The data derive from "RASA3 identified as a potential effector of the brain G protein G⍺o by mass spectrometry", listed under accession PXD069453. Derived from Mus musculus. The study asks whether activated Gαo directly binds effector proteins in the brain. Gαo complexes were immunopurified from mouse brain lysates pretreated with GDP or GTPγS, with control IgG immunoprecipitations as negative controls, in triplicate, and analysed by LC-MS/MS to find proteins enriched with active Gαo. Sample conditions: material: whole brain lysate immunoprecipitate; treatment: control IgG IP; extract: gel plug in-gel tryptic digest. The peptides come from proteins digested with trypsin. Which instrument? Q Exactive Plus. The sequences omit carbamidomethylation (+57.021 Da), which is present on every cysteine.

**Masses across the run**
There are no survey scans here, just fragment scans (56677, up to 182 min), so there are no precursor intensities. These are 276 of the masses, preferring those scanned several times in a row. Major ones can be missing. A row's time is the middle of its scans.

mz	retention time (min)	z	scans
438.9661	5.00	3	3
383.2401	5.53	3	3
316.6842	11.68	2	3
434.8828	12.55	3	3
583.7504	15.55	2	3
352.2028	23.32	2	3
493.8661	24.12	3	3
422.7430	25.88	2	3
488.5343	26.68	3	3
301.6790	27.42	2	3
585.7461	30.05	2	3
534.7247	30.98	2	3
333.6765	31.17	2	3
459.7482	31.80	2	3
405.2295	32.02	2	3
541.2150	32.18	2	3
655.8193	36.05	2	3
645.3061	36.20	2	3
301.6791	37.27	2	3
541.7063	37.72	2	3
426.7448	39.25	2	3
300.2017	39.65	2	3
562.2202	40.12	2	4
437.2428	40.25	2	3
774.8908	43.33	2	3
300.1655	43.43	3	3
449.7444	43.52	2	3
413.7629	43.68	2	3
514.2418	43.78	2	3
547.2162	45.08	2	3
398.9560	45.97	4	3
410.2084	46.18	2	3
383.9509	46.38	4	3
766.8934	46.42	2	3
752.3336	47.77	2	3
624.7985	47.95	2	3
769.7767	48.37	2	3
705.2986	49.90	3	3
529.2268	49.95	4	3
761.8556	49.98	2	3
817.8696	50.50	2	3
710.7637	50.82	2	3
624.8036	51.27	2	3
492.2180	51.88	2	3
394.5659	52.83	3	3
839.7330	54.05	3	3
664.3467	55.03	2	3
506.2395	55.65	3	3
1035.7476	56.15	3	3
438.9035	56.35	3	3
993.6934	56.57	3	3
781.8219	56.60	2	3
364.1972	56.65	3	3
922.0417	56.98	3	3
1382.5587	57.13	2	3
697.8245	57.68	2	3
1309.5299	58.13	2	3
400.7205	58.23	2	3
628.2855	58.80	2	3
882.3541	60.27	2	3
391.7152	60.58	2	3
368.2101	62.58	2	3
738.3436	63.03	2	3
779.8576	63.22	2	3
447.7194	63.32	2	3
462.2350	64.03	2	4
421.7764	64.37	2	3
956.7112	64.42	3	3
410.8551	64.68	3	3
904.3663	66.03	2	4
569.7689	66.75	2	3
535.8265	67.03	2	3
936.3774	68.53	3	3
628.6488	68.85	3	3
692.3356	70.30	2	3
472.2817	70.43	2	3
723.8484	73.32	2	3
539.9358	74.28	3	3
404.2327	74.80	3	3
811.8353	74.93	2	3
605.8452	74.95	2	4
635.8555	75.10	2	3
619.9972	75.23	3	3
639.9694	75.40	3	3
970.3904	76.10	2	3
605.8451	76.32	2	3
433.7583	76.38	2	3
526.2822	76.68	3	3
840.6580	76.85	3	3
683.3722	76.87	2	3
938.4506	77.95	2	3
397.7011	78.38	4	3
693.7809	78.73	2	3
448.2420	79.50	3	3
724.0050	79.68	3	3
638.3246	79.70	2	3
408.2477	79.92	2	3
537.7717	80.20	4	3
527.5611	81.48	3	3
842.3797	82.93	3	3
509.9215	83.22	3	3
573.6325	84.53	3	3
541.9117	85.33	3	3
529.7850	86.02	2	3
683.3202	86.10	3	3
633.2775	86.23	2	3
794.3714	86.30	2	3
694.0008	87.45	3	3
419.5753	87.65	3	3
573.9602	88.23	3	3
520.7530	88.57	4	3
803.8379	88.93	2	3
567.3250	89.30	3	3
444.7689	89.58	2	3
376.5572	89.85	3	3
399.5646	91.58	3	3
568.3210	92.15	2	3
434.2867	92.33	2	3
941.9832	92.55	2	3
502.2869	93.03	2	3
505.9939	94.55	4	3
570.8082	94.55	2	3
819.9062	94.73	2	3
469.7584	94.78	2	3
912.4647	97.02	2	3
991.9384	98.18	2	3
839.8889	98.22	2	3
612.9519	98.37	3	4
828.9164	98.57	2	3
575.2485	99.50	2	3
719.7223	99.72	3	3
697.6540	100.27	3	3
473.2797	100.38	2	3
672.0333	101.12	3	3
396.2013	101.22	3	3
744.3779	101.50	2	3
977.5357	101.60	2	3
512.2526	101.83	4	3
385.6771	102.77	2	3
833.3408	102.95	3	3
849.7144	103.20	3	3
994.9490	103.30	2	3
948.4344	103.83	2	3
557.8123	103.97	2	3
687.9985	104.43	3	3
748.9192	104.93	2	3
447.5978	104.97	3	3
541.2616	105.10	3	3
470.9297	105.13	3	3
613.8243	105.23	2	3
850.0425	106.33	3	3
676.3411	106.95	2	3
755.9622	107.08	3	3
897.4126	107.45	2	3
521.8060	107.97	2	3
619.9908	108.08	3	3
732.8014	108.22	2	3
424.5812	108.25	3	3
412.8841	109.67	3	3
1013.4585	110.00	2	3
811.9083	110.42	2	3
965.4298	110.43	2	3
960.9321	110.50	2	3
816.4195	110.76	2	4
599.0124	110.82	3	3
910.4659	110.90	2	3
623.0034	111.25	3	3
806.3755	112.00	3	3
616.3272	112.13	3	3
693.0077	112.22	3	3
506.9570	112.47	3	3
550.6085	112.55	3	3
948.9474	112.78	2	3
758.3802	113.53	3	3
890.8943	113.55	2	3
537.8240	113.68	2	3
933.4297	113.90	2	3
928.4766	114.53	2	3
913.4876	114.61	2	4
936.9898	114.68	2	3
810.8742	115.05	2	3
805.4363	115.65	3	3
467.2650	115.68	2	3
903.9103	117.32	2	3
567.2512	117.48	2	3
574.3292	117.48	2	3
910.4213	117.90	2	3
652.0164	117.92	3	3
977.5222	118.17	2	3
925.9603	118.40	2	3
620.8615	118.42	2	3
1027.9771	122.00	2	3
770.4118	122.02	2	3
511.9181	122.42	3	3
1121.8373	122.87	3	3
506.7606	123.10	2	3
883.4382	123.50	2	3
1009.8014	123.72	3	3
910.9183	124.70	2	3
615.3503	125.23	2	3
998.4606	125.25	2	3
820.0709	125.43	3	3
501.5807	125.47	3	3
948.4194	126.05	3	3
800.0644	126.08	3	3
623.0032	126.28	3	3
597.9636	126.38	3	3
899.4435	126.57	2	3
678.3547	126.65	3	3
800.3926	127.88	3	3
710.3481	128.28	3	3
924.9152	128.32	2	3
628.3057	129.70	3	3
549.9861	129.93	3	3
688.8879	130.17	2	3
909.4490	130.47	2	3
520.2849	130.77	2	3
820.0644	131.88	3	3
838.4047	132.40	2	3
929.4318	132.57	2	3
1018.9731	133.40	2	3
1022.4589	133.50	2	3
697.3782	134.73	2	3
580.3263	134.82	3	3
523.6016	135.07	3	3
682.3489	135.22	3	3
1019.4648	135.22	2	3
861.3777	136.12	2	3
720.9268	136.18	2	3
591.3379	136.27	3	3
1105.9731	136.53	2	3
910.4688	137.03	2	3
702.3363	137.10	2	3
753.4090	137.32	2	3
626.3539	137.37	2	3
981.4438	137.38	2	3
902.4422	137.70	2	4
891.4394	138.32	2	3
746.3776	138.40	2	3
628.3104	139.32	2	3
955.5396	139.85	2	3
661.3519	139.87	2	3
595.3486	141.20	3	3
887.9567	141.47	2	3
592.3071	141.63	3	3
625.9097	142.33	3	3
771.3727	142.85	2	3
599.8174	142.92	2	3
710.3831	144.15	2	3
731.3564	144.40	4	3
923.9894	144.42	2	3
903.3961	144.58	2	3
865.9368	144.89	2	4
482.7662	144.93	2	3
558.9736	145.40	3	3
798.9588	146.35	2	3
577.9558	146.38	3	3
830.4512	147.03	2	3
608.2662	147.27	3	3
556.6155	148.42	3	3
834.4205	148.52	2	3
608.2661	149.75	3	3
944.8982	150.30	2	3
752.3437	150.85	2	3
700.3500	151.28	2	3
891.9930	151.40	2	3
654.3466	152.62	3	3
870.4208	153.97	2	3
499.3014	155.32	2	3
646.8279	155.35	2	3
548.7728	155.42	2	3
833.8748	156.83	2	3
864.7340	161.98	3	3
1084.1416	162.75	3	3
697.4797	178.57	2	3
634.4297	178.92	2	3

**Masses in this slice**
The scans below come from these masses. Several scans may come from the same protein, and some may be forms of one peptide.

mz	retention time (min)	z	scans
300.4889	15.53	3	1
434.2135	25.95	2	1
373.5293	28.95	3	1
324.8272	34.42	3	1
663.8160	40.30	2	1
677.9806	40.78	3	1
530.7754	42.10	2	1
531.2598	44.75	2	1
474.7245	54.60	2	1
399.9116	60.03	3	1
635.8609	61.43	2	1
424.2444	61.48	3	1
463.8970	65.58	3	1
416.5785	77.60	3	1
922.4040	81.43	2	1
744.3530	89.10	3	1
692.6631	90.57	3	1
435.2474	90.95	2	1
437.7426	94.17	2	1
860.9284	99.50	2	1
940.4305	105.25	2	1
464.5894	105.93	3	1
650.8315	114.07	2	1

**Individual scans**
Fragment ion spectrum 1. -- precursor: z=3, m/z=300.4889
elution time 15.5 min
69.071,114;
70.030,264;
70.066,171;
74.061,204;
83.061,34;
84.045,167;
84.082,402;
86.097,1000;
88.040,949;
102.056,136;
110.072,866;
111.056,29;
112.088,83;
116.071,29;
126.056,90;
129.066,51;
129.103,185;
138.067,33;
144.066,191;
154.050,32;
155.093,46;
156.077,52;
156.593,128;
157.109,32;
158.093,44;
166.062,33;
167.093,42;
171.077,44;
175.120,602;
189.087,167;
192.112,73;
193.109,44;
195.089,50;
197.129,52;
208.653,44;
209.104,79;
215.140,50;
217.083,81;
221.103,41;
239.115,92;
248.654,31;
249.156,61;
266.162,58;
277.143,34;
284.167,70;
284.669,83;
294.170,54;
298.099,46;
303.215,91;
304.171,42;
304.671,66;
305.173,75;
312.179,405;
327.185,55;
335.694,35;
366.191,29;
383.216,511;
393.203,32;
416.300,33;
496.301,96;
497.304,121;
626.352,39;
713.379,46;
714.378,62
Annotated peaks:
| m/z | ion |
|---|---|
| 84.05 | imm(E-H2O) |
| 84.08 | imm(K-NH3) |
| 86.10 | imm(L/I) |
| 102.06 | imm(E) |
| 110.07 | imm(H) |
| 112.09 | imm(R-NH3) |
| 157.11 | y1-H2O |
| 158.09 | y1-NH3 |
| 175.12 | y1 |
| 208.65 | y3++ |
| 298.10 | b2 |
| 303.22 | y2 |
| 416.30 | y3 |
What it could be: {"HCGELKR": "90%"}
Source protein: Tumor protein D54 (Tpd52l2, Q9CYZ2)

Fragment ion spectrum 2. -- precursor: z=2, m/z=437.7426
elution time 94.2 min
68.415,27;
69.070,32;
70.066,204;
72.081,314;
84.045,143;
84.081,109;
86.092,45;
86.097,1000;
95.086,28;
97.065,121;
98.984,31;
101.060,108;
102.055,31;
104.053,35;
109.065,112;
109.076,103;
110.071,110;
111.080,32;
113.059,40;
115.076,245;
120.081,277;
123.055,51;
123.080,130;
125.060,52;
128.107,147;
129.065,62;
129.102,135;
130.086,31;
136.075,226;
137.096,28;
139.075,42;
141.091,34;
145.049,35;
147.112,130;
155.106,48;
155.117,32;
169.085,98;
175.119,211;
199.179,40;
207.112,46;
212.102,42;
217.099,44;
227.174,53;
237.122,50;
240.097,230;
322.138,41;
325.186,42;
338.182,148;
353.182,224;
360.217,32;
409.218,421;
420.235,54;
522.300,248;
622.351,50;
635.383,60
Annotated peaks:
| m/z | ion |
|---|---|
| 84.05 | a1 |
| 86.10 | imm(L/I) |
| 136.08 | imm(Y) |
| 175.12 | y1 |
| 199.18 | int(LL-CO) |
| 212.10 | a2 |
| 227.17 | int(LL) |
| 240.10 | b2 |
| 325.19 | a3 |
| 338.18 | y2 |
| 353.18 | b3 |
| 409.22 | y3 |
| 522.30 | y4 |
| 635.38 | y5 |
What it could be: {"[Gln->pyro-Glu]-QQLLAYR": "99%"}
Source protein: Spermatogenesis-defective protein 39 homolog (Vipas39, Q8BGQ1)

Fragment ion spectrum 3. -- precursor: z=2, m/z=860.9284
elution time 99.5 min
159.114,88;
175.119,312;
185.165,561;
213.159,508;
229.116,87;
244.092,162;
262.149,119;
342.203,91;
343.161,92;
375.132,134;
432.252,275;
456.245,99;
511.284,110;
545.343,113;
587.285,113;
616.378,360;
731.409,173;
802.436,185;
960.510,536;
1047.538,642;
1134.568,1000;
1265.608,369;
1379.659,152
Annotated peaks:
| m/z | ion |
|---|---|
| 175.12 | y1 |
| 185.17 | a2 |
| 213.16 | b2 |
| 229.12 | int(VE) |
| 244.09 | int(EN) |
| 262.15 | y2 |
| 342.20 | b3 |
| 343.16 | int(VEN) |
| 375.13 | int(ENM) |
| 432.25 | y4 |
| 456.25 | b4 |
| 545.34 | y5 |
| 587.29 | b5 |
| 616.38 | y6 |
| 731.41 | y7 |
| 802.44 | y8 |
| 960.51 | y10 |
| 1047.54 | y11 |
| 1134.57 | y12 |
| 1265.61 | y13 |
| 1379.66 | y14 |
What it could be: {"LVENMSSGTADALGLSR": "99%"}
Source protein: PRKCA-binding protein (Pick1, Q62083)

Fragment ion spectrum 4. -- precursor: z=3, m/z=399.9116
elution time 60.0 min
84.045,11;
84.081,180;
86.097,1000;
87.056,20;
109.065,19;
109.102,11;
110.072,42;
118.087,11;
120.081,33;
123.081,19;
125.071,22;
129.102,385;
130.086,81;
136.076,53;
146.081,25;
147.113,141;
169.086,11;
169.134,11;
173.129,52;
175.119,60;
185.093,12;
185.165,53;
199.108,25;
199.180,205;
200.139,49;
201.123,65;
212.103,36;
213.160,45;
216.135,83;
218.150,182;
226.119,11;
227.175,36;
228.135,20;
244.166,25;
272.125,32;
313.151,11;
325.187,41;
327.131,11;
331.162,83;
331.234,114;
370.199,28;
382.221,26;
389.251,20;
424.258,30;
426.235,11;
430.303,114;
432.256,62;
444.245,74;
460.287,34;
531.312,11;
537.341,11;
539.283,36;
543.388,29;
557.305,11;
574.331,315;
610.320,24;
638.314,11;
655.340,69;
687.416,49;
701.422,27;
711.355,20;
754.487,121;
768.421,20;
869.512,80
Annotated peaks:
| m/z | ion |
|---|---|
| 84.08 | imm(K-NH3) |
| 86.10 | imm(L/I) |
| 87.06 | imm(N) |
| 129.10 | y1-H2O |
| 130.09 | y1-NH3 |
| 147.11 | y1 |
| 173.13 | a2 |
| 185.17 | int(IV-CO) |
| 200.14 | y2-H2O |
| 201.12 | b2 |
| 212.10 | int(PN) |
| 213.16 | int(IV) |
| 216.14 | int(SK) |
| 218.15 | y2 |
| 228.14 | int(NI) |
| 313.15 | int(SKD-H2O) |
| 325.19 | int(PNI) |
| 327.13 | int(DPN) |
| 331.16 | int(SKD) |
| 331.23 | y3 |
| 424.26 | int(PNIV) |
| 426.24 | b4-H2O |
| 430.30 | y4 |
| 444.25 | b4 |
| 537.34 | int(PNIVI) |
| 543.39 | y5 |
| 638.31 | b6-NH3 |
| 655.34 | b6 |
| 754.49 | y7 |
| 768.42 | b7 |
| 869.51 | y8 |
What it could be: {"LSKDPNIVIAK": "99%"}
Source protein: Protein disulfide-isomerase A3 (Pdia3, P27773)

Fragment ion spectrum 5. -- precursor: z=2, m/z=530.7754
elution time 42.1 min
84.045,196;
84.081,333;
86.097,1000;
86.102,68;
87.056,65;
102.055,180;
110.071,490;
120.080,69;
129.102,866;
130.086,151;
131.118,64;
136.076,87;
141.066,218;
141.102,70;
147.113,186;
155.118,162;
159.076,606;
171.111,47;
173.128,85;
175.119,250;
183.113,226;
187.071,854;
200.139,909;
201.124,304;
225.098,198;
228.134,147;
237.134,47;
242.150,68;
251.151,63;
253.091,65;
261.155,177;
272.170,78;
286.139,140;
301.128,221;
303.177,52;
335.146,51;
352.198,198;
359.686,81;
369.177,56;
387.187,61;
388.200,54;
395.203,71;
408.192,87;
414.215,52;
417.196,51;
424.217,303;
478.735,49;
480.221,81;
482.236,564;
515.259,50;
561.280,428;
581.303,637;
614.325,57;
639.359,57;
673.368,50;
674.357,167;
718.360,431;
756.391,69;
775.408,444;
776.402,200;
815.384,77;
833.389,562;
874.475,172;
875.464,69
Annotated peaks:
| m/z | ion |
|---|---|
| 84.05 | imm(E-H2O) |
| 84.08 | imm(K-NH3) |
| 86.10 | imm(L/I) |
| 87.06 | imm(N) |
| 102.06 | imm(E) |
| 110.07 | imm(H) |
| 129.10 | y1-H2O |
| 130.09 | y1-NH3 |
| 136.08 | imm(Y) |
| 147.11 | y1 |
| 159.08 | a2 |
| 187.07 | b2 |
| 261.16 | y2 |
| 286.14 | b3 |
| 352.20 | int(TIH) |
| 369.18 | b4-H2O |
| 387.19 | b4 |
| 414.22 | int(IHY) |
| 424.22 | y3 |
| 515.26 | int(TIHY) |
| 561.28 | y4 |
| 674.36 | y5 |
| 775.41 | y6 |
| 874.48 | y7 |
What it could be: {"GEVTIHYNK": "99%"}
Source protein: PRKCA-binding protein (Pick1, Q62083)

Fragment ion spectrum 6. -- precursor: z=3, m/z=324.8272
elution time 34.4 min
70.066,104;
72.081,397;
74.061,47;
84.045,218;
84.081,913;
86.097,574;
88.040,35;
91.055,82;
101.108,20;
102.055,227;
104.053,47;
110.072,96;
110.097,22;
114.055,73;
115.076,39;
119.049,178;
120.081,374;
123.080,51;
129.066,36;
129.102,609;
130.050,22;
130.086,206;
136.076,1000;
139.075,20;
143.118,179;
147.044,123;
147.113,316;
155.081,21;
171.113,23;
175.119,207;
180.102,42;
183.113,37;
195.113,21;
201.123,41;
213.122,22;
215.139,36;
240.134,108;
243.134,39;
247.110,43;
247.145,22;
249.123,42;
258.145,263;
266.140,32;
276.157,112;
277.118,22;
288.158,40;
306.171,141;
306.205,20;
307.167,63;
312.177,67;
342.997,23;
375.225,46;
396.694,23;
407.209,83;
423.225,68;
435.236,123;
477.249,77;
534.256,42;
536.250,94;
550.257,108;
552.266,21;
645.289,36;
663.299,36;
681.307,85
Annotated peaks:
| m/z | ion |
|---|---|
| 74.06 | y1++ |
| 84.05 | imm(E-H2O) |
| 84.08 | imm(K-NH3) |
| 101.11 | imm(K) |
| 102.06 | imm(E) |
| 120.08 | imm(F) |
| 129.10 | y1-H2O |
| 130.09 | y1-NH3 |
| 136.08 | imm(Y) |
| 147.11 | y1 |
| 258.15 | y2-H2O |
| 276.16 | y2 |
| 396.69 | y6-NH3++ |
| 423.23 | y3 |
| 534.26 | y4-H2O |
| 550.26 | b4 |
| 552.27 | y4 |
| 663.30 | y5-H2O |
| 681.31 | y5 |
What it could be: {"YKEEFEK": "99%"}
Source protein: LIM and SH3 domain protein 1 (Lasp1, Q61792)

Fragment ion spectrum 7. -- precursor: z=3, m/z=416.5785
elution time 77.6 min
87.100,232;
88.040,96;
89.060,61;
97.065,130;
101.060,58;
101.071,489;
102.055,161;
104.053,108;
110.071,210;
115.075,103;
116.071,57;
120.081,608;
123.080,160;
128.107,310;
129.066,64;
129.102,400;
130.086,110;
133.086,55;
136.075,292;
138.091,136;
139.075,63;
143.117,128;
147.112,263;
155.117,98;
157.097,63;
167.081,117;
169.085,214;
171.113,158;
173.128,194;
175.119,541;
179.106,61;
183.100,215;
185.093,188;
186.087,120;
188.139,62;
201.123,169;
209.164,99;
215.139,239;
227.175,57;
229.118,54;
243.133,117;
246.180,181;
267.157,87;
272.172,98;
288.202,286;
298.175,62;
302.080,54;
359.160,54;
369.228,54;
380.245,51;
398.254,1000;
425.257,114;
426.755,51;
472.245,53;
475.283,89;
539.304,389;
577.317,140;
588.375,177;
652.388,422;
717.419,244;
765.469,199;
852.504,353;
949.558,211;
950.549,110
Annotated peaks:
| m/z | ion |
|---|---|
| 101.07 | imm(Q) |
| 110.07 | imm(H) |
| 143.12 | a2 |
| 171.11 | b2 |
| 175.12 | y1 |
| 288.20 | y2 |
| 298.18 | int(PSI) |
| 425.26 | y3 |
| 426.76 | y7++ |
| 475.28 | y8++ |
| 539.30 | y4 |
| 652.39 | y5 |
| 765.47 | y6 |
| 852.50 | y7 |
| 949.56 | y8 |
What it could be: {"LGQPSIINHIR": "99%"}
Source protein: BTB/POZ domain-containing protein 9 (Btbd9, Q8C726)

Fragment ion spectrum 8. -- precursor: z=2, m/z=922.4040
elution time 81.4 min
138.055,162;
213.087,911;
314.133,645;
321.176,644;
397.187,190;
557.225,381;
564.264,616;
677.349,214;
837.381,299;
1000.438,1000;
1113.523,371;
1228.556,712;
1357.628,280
Annotated peaks:
| m/z | ion |
|---|---|
| 213.09 | int(PD) |
| 314.13 | int(PDT) |
| 321.18 | y3 |
| 557.23 | int(PDTQD) |
| 564.26 | y5 |
| 677.35 | y6 |
| 837.38 | y7 |
| 1000.44 | y8 |
| 1113.52 | y9 |
| 1228.56 | y10 |
What it could be: {"SSPDTQDLYCLNESSK": "90%"}
Source protein: BDNF/NT-3 growth factors receptor (Ntrk2, P15209)

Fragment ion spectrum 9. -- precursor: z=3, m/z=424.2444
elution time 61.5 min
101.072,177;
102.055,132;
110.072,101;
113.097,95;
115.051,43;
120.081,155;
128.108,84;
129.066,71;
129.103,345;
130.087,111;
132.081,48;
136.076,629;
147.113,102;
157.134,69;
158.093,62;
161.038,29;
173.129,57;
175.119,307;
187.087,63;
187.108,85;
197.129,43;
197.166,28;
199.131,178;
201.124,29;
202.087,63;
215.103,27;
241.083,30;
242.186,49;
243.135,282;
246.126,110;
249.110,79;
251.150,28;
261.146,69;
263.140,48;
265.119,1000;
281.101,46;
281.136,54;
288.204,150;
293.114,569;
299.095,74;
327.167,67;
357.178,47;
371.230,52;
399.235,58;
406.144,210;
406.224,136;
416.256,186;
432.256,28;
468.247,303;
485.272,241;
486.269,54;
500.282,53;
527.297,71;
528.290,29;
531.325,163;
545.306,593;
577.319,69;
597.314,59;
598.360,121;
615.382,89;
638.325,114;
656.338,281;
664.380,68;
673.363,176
Annotated peaks:
| m/z | ion |
|---|---|
| 101.07 | imm(Q) |
| 102.06 | imm(E) |
| 158.09 | y1-NH3 |
| 175.12 | y1 |
| 242.19 | b2 |
| 288.20 | y2 |
| 357.18 | int(IEN) |
| 371.23 | b3 |
| 399.24 | y3-NH3 |
| 468.25 | b4-NH3 |
| 485.27 | b4 |
| 527.30 | y4-H2O |
| 545.31 | y4 |
| 598.36 | b5 |
| 656.34 | y5-NH3 |
| 673.36 | y5 |
What it could be: {"KIENLQEQLR": "90%"}
Source protein: ELKS/Rab6-interacting/CAST family member 1 (Erc1, Q99MI1) (or a close relative)

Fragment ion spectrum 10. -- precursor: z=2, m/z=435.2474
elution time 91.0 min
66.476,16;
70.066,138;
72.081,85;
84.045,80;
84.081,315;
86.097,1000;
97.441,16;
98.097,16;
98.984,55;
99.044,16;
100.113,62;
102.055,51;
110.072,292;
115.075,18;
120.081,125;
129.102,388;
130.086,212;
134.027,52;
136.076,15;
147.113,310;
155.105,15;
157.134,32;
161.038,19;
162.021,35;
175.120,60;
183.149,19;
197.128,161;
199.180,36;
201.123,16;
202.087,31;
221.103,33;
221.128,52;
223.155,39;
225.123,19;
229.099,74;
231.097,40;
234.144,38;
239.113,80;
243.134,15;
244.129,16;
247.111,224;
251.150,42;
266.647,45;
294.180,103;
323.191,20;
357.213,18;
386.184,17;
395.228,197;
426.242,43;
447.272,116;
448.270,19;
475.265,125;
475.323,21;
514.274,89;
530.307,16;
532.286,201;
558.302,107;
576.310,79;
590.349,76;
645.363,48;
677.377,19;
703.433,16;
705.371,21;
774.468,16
Annotated peaks:
| m/z | ion |
|---|---|
| 84.05 | a1 |
| 84.08 | imm(K-NH3) |
| 86.10 | imm(L/I) |
| 110.07 | imm(H) |
| 120.08 | imm(F) |
| 129.10 | y1-H2O |
| 130.09 | y1-NH3 |
| 147.11 | y1 |
| 197.13 | a2 |
| 221.10 | int(HT-H2O) |
| 223.16 | int(LH-CO) |
| 225.12 | b2 |
| 239.11 | int(HT) |
| 251.15 | int(LH) |
| 266.65 | y4++ |
| 294.18 | y2 |
| 323.19 | y5++ |
| 386.18 | int(HTF) |
| 395.23 | y3 |
| 426.24 | prec-H2O++ |
| 447.27 | a4 |
| 475.27 | b4 |
| 514.27 | y4-H2O |
| 532.29 | y4 |
| 558.30 | b5-H2O |
| 576.31 | b5 |
| 705.37 | b6-H2O |
What it could be: {"[Gln->pyro-Glu]-QLLHTFK": "99%"}
Source protein: Fibronectin type III and SPRY domain-containing protein 1 (Fsd1, Q7TPM6)

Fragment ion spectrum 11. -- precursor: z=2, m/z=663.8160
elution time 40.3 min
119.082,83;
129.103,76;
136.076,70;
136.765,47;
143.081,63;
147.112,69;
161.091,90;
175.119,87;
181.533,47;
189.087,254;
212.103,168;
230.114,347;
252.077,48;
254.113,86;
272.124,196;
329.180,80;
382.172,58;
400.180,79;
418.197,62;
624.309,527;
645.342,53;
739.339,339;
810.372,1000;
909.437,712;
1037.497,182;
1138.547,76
Annotated peaks:
| m/z | ion |
|---|---|
| 136.08 | imm(Y) |
| 161.09 | a2 |
| 175.12 | y1 |
| 189.09 | b2 |
| 212.10 | int(TQ-H2O) |
| 230.11 | int(TQ) |
| 272.12 | b3-H2O |
| 329.18 | int(TQV) |
| 400.18 | b4-H2O |
| 418.20 | b4 |
| 624.31 | y5 |
| 739.34 | y6 |
| 810.37 | y7 |
| 909.44 | y8 |
| 1037.50 | y9 |
| 1138.55 | y10 |
What it could be: {"STTQVADSAYQR": "99%"}
Source protein: Exocyst complex component 4 (Exoc4, O35382)

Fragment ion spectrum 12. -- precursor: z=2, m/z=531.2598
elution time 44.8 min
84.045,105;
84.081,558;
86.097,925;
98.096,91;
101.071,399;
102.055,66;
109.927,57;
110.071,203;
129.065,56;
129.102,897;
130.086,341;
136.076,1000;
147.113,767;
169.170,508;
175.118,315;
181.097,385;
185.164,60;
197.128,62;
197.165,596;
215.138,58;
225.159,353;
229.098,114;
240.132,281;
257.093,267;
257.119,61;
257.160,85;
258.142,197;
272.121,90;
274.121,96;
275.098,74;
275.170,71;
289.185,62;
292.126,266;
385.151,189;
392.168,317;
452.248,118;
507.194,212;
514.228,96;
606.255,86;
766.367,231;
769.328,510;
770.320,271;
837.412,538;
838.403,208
Annotated peaks: no ion series assigned
What it could be: no reliable match

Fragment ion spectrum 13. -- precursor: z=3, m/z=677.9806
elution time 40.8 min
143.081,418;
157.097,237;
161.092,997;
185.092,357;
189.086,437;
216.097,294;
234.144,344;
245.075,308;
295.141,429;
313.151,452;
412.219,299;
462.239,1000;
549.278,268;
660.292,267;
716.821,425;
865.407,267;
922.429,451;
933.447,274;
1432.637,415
Annotated peaks:
| m/z | ion |
|---|---|
| 157.10 | int(PS-CO) |
| 161.09 | a2 |
| 185.09 | int(PS) |
| 189.09 | b2 |
| 216.10 | int(SQ) |
| 234.14 | y2 |
| 295.14 | int(PSQ-H2O) |
| 313.15 | int(PSQ) |
| 412.22 | int(PSQV) |
| 462.24 | y4 |
| 716.82 | y13++ |
| 922.43 | y17++ |
| 1432.64 | y13 |
What it could be: {"STPSQVTSEEKDGHSPMSK": "90%"}
Source protein: Microtubule-associated protein 1A (Map1a, Q9QYR6)

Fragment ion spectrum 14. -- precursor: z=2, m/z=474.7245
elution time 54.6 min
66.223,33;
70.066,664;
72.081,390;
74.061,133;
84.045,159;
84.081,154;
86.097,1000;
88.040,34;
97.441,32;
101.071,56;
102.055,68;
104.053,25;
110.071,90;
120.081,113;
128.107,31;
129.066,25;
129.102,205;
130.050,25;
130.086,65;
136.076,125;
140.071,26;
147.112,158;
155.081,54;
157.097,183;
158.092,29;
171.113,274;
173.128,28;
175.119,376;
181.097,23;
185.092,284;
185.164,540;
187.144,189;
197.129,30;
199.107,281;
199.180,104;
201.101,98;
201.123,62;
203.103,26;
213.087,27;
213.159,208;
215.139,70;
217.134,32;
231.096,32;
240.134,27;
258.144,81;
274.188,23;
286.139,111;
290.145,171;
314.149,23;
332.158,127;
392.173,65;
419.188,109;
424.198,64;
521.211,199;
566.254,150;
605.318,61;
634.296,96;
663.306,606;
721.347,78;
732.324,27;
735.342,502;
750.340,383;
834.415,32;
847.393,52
Annotated peaks:
| m/z | ion |
|---|---|
| 70.07 | imm(P) |
| 74.06 | a1 |
| 84.05 | imm(E-H2O) |
| 88.04 | imm(D) |
| 102.06 | imm(E) |
| 120.08 | imm(F) |
| 158.09 | y1-NH3 |
| 171.11 | a2 |
| 175.12 | y1 |
| 181.10 | b2-H2O |
| 199.11 | b2 |
| 258.14 | a3 |
| 286.14 | b3 |
| 290.15 | y2 |
| 332.16 | y5++ |
| 419.19 | y3 |
| 424.20 | y7++ |
| 566.25 | y4 |
| 663.31 | y5 |
| 732.32 | y6-H2O |
| 750.34 | y6 |
| 847.39 | y7 |
What it could be: {"TPSPFEDR": "99%"}
Source protein: Leucine-rich repeat-containing protein 7 (Lrrc7, Q80TE7)

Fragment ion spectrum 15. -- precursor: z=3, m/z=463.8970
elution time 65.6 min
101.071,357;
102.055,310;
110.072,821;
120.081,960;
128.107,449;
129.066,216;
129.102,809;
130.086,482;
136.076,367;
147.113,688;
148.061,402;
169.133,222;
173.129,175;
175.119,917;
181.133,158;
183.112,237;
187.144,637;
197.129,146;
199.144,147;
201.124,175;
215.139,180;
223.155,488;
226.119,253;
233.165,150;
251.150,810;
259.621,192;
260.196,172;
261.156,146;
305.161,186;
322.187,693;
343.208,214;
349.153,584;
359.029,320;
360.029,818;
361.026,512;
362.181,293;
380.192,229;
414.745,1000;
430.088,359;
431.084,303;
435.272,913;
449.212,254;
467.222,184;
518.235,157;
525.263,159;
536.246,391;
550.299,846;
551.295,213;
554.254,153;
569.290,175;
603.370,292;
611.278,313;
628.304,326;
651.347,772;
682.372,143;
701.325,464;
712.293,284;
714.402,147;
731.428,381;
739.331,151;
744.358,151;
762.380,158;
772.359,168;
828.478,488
Annotated peaks:
| m/z | ion |
|---|---|
| 101.07 | imm(Q) |
| 102.06 | imm(E) |
| 110.07 | imm(H) |
| 120.08 | imm(F) |
| 175.12 | y1 |
| 223.16 | a2 |
| 251.15 | b2 |
| 305.16 | y2-NH3 |
| 322.19 | y2 |
| 362.18 | b3-H2O |
| 380.19 | b3 |
| 435.27 | y3 |
| 449.21 | b4-H2O |
| 467.22 | b4 |
| 536.25 | b5-H2O |
| 550.30 | y4 |
| 554.25 | b5 |
| 611.28 | b6 |
| 651.35 | y5 |
| 739.33 | b7 |
| 762.38 | y6-NH3 |
What it could be: {"HLESSGQTDIFR": "99%"}
Source protein: Spermatogenesis-defective protein 39 homolog (Vipas39, Q8BGQ1)

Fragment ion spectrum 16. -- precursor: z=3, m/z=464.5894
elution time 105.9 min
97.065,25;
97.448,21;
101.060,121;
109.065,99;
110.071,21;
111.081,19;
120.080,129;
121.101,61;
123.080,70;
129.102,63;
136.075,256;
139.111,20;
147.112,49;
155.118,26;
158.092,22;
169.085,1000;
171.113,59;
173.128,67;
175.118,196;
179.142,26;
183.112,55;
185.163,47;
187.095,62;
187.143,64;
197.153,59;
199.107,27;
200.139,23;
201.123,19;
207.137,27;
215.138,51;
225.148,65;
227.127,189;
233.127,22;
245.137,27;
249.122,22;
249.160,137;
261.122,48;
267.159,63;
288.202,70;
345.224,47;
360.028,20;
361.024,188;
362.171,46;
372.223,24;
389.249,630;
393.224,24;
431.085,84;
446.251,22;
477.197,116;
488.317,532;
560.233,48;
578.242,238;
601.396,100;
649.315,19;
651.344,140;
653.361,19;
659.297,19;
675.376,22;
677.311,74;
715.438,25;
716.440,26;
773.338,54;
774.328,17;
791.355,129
Annotated peaks:
| m/z | ion |
|---|---|
| 136.08 | imm(Y) |
| 158.09 | y1-NH3 |
| 171.11 | a2 |
| 173.13 | int(VT-CO) |
| 175.12 | y1 |
| 183.11 | int(VT-H2O) |
| 187.14 | int(TI-CO) |
| 199.11 | b2 |
| 201.12 | int(VT) |
| 215.14 | int(TI) |
| 233.13 | int(PY-CO) |
| 261.12 | int(PY) |
| 288.20 | y2 |
| 362.17 | b3 |
| 372.22 | y3-NH3 |
| 389.25 | y3 |
| 477.20 | int(PYTD) |
| 488.32 | y4 |
| 560.23 | b5-H2O |
| 578.24 | b5 |
| 601.40 | y5 |
| 649.32 | a6 |
| 659.30 | b6-H2O |
| 677.31 | b6 |
| 715.44 | y6 |
| 773.34 | b7-H2O |
| 774.33 | b7-NH3 |
| 791.36 | b7 |
What it could be: {"TPYTDVNIVTIR": "99%"}
Source protein: Isocitrate dehydrogenase [NAD] subunit alpha, mitochondrial (Idh3a, Q9D6R2)

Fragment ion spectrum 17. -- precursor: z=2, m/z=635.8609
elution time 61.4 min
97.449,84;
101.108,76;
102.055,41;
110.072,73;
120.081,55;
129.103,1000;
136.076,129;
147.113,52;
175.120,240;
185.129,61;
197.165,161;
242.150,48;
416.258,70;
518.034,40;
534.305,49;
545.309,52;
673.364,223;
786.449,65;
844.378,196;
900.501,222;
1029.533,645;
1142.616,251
Same neutral mass as scan 9, at another charge and at about the same time. Recurring here: that scan's y1, y4 and y5.
Annotated peaks:
| m/z | ion |
|---|---|
| 101.11 | a1 |
| 102.06 | imm(E) |
| 175.12 | y1 |
| 242.15 | int(LQ) |
| 416.26 | y3 |
| 545.31 | y4 |
| 673.36 | y5 |
| 786.45 | y6 |
| 900.50 | y7 |
| 1029.53 | y8 |
| 1142.62 | y9 |
What it could be: {"KIENLQEQLR": "99%"}
Source protein: ELKS/Rab6-interacting/CAST family member 1 (Erc1, Q99MI1) (or a close relative)

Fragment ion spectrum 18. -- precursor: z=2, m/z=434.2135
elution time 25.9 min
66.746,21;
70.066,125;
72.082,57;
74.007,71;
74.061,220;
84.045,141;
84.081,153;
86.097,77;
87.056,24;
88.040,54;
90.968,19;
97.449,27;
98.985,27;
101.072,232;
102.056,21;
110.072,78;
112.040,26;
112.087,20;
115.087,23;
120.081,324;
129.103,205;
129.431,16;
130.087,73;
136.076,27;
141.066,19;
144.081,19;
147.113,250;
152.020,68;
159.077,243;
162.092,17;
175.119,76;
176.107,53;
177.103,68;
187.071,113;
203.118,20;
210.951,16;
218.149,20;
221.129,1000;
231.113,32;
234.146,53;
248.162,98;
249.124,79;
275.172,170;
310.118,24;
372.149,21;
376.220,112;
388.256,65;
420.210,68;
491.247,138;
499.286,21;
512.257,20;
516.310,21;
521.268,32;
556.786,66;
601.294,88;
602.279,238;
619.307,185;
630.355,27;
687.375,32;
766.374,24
Annotated peaks:
| m/z | ion |
|---|---|
| 74.06 | a1 |
| 84.05 | imm(Q-NH3) |
| 84.08 | imm(K-NH3) |
| 88.04 | imm(D) |
| 101.07 | imm(Q) |
| 120.08 | imm(F) |
| 129.10 | y1-H2O |
| 130.09 | y1-NH3 |
| 147.11 | y1 |
| 221.13 | a2 |
| 231.11 | b2-H2O |
| 248.16 | y2 |
| 249.12 | b2 |
| 372.15 | int(QDGA) |
| 376.22 | y4 |
| 491.25 | y5 |
| 601.29 | y6-H2O |
| 602.28 | y6-NH3 |
| 619.31 | y6 |
| 766.37 | y7 |
What it could be: {"TFQDGATK": "99%"}
Source protein: CLIP-associating protein 2 (Clasp2, Q8BRT1) (or a close relative)

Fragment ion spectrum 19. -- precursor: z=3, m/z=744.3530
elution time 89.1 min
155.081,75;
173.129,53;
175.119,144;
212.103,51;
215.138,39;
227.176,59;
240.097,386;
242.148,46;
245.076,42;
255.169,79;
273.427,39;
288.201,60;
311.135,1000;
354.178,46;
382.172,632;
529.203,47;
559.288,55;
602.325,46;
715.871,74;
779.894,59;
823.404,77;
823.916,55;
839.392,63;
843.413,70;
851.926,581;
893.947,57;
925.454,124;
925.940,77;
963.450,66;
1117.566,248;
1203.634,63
Annotated peaks:
| m/z | ion |
|---|---|
| 175.12 | y1 |
| 212.10 | a2 |
| 240.10 | b2 |
| 311.14 | b3 |
| 354.18 | a4 |
| 382.17 | b4 |
| 529.20 | b5 |
| 715.87 | y13++ |
| 779.89 | y14++ |
| 823.40 | y15++ |
| 843.41 | y16-NH3++ |
| 851.93 | y16++ |
| 925.45 | y17++ |
What it could be: {"[Gln->pyro-Glu]-QQAAM[Oxidation]GSQGNLSAEVEQATRR": "90%"}
Source protein: V-type proton ATPase subunit G 2 (Atp6v1g2, Q9WTT4)

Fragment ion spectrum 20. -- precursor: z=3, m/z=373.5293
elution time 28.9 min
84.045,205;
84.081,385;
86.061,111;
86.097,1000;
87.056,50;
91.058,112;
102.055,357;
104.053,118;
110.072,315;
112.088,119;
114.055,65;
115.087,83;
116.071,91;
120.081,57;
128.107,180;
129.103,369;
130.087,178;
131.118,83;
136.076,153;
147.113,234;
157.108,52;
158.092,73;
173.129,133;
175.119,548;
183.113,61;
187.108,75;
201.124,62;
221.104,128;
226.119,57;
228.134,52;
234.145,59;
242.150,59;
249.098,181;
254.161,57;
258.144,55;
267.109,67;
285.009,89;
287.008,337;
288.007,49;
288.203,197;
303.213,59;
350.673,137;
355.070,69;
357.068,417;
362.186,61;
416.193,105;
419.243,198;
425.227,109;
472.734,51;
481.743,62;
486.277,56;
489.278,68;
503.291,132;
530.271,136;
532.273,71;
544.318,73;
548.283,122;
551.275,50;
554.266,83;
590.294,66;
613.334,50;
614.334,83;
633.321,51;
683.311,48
Annotated peaks:
| m/z | ion |
|---|---|
| 84.05 | imm(E-H2O) |
| 86.10 | imm(L/I) |
| 102.06 | imm(E) |
| 104.05 | imm(M) |
| 112.09 | imm(R-NH3) |
| 157.11 | b2++ |
| 158.09 | y1-NH3 |
| 175.12 | y1 |
| 288.20 | y2 |
| 350.67 | b5++ |
| 416.19 | b6++ |
| 419.24 | y3 |
| 425.23 | b3-NH3 |
| 472.73 | b7++ |
| 481.74 | y7++ |
| 530.27 | y4-H2O |
| 548.28 | y4 |
| 554.27 | b4-NH3 |
| 683.31 | b5-NH3 |
What it could be: {"RREEEMIR": "99%"}
Source protein: Paraspeckle component 1 (Pspc1, Q8R326)

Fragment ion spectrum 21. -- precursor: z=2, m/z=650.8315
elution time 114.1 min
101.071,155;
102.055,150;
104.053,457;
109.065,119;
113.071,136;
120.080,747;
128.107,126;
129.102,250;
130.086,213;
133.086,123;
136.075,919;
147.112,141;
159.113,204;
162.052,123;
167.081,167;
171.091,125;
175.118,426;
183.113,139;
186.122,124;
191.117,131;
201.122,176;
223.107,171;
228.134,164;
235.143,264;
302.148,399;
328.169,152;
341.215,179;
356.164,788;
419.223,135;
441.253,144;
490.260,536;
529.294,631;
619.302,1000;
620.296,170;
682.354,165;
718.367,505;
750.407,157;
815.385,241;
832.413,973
Annotated peaks:
| m/z | ion |
|---|---|
| 101.07 | imm(Q) |
| 102.06 | imm(E) |
| 104.05 | imm(M) |
| 129.10 | y1-H2O |
| 130.09 | y1-NH3 |
| 147.11 | y1 |
| 201.12 | y2-NH3 |
| 228.13 | int(LN) |
| 328.17 | a3 |
| 341.22 | int(LLN) |
| 356.16 | b3 |
| 419.22 | y4 |
| 490.26 | y5 |
| 619.30 | y6 |
| 682.35 | b6 |
| 718.37 | y7 |
| 815.39 | y8-NH3 |
| 832.41 | y8 |
What it could be: {"[Gln->pyro-Glu]-QMLLNVEANSAK": "99%"}
Source protein: Fibronectin type III and SPRY domain-containing protein 1 (Fsd1, Q7TPM6)

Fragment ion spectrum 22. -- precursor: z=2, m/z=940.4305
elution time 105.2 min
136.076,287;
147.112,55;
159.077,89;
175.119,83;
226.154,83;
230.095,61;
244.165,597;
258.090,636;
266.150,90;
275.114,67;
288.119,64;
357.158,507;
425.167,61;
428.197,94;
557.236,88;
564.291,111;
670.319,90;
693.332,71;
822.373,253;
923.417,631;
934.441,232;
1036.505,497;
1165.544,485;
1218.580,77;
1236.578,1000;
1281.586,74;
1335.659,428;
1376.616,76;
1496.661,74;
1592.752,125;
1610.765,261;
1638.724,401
Annotated peaks:
| m/z | ion |
|---|---|
| 159.08 | b2 |
| 175.12 | y1 |
| 230.10 | int(PC-CO) |
| 258.09 | int(PC) |
| 288.12 | b3 |
| 357.16 | int(PCV) |
| 428.20 | int(PCVA) |
| 557.24 | int(PCVAE) |
| 564.29 | y4 |
| 670.32 | int(PCVAEL) |
| 693.33 | y5 |
| 822.37 | y6 |
| 923.42 | y7 |
| 1036.51 | y8 |
| 1165.54 | y9 |
| 1218.58 | y10-H2O |
| 1236.58 | y10 |
| 1335.66 | y11 |
| 1592.75 | y13 |
What it could be: {"TGEPCVAELTEENFQR": "99%"}
Source protein: ELKS/Rab6-interacting/CAST family member 1 (Erc1, Q99MI1)

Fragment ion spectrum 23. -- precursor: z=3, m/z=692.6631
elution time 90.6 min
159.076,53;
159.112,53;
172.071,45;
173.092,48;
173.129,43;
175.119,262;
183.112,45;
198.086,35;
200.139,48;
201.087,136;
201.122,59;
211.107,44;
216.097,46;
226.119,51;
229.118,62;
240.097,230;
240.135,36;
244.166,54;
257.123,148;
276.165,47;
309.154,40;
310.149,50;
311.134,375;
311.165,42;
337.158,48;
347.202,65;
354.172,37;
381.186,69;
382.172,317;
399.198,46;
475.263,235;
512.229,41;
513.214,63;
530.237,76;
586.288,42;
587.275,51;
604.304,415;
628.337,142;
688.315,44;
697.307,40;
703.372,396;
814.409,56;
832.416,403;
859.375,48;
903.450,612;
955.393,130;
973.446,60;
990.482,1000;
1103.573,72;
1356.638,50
Annotated peaks:
| m/z | ion |
|---|---|
| 159.08 | int(SA) |
| 172.07 | int(GN) |
| 173.09 | int(AT) |
| 173.13 | int(LS-CO) |
| 175.12 | y1 |
| 183.11 | int(LS-H2O) |
| 198.09 | int(SQ-H2O) |
| 201.09 | int(AE) |
| 201.12 | int(LS) |
| 211.11 | int(EV-H2O) |
| 216.10 | int(SQ) |
| 229.12 | int(EV) |
| 240.10 | b2-NH3 |
| 257.12 | b2 |
| 276.17 | y2 |
| 310.15 | b3-H2O |
| 311.13 | b3-NH3 |
| 347.20 | y3 |
| 381.19 | b4-H2O |
| 382.17 | b4-NH3 |
| 399.20 | b4 |
| 475.26 | y4 |
| 512.23 | b5-H2O |
| 513.21 | b5-NH3 |
| 530.24 | b5 |
| 586.29 | y5-H2O |
| 587.28 | y5-NH3 |
| 604.30 | y5 |
| 703.37 | y6 |
| 814.41 | y7-H2O |
| 832.42 | y7 |
| 859.38 | b9 |
| 903.45 | y8 |
| 955.39 | b10-H2O |
| 973.45 | y9-NH3 |
| 990.48 | y9 |
| 1103.57 | y10 |
What it could be: {"QQAAMGSQGNLSAEVEQATR": "99%"}
Source protein: V-type proton ATPase subunit G 2 (Atp6v1g2, Q9WTT4)

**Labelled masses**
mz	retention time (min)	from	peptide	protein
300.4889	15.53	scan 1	HCGELKR	Tpd52l2
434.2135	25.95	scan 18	TFQDGATK	Clasp2 (or a close relative)
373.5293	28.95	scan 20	RREEEMIR	Pspc1
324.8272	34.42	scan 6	YKEEFEK	Lasp1
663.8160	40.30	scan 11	STTQVADSAYQR	Exoc4
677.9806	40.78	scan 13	STPSQVTSEEKDGHSPMSK	Map1a
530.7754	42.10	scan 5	GEVTIHYNK	Pick1
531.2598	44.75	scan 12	no label	-
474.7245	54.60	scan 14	TPSPFEDR	Lrrc7
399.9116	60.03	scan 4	LSKDPNIVIAK	Pdia3
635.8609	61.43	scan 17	KIENLQEQLR	Erc1 (or a close relative)
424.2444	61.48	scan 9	KIENLQEQLR	Erc1 (or a close relative)
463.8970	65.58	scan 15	HLESSGQTDIFR	Vipas39
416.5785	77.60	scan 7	LGQPSIINHIR	Btbd9
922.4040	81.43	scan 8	SSPDTQDLYCLNESSK	Ntrk2
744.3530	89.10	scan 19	[Gln->pyro-Glu]-QQAAM[Oxidation]GSQGNLSAEVEQATRR	Atp6v1g2
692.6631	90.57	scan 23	QQAAMGSQGNLSAEVEQATR	Atp6v1g2
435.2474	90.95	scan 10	[Gln->pyro-Glu]-QLLHTFK	Fsd1
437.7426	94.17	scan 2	[Gln->pyro-Glu]-QQLLAYR	Vipas39
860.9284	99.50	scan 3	LVENMSSGTADALGLSR	Pick1
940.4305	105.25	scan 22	TGEPCVAELTEENFQR	Erc1
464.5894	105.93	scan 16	TPYTDVNIVTIR	Idh3a
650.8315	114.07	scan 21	[Gln->pyro-Glu]-QMLLNVEANSAK	Fsd1

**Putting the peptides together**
- Scans 2 and 15: 2 peptides of Spermatogenesis-defective protein 39 homolog (Vipas39, Q8BGQ1). These scans cover residues 307-318 and 459-465 of its 491 residues.
- Scans 3 and 5: 2 peptides of PRKCA-binding protein (Pick1, Q62083). These scans cover residues 95-103 and 125-141 of its 416 residues.
- Scans 9, 17 and 22: 2 peptides of ELKS/Rab6-interacting/CAST family member 1 (Erc1, Q99MI1). These scans cover residues 254-269 and 579-588 of its 1120 residues. 1 of the peptides could also come from a close relative.
- Scans 10 and 21: 2 peptides of Fibronectin type III and SPRY domain-containing protein 1 (Fsd1, Q7TPM6). These scans cover residues 31-42 and 442-448 of its 496 residues.
- Scans 19 and 23: 2 peptides of V-type proton ATPase subunit G 2 (Atp6v1g2, Q9WTT4). These scans cover residues 59-79 of its 118 residues.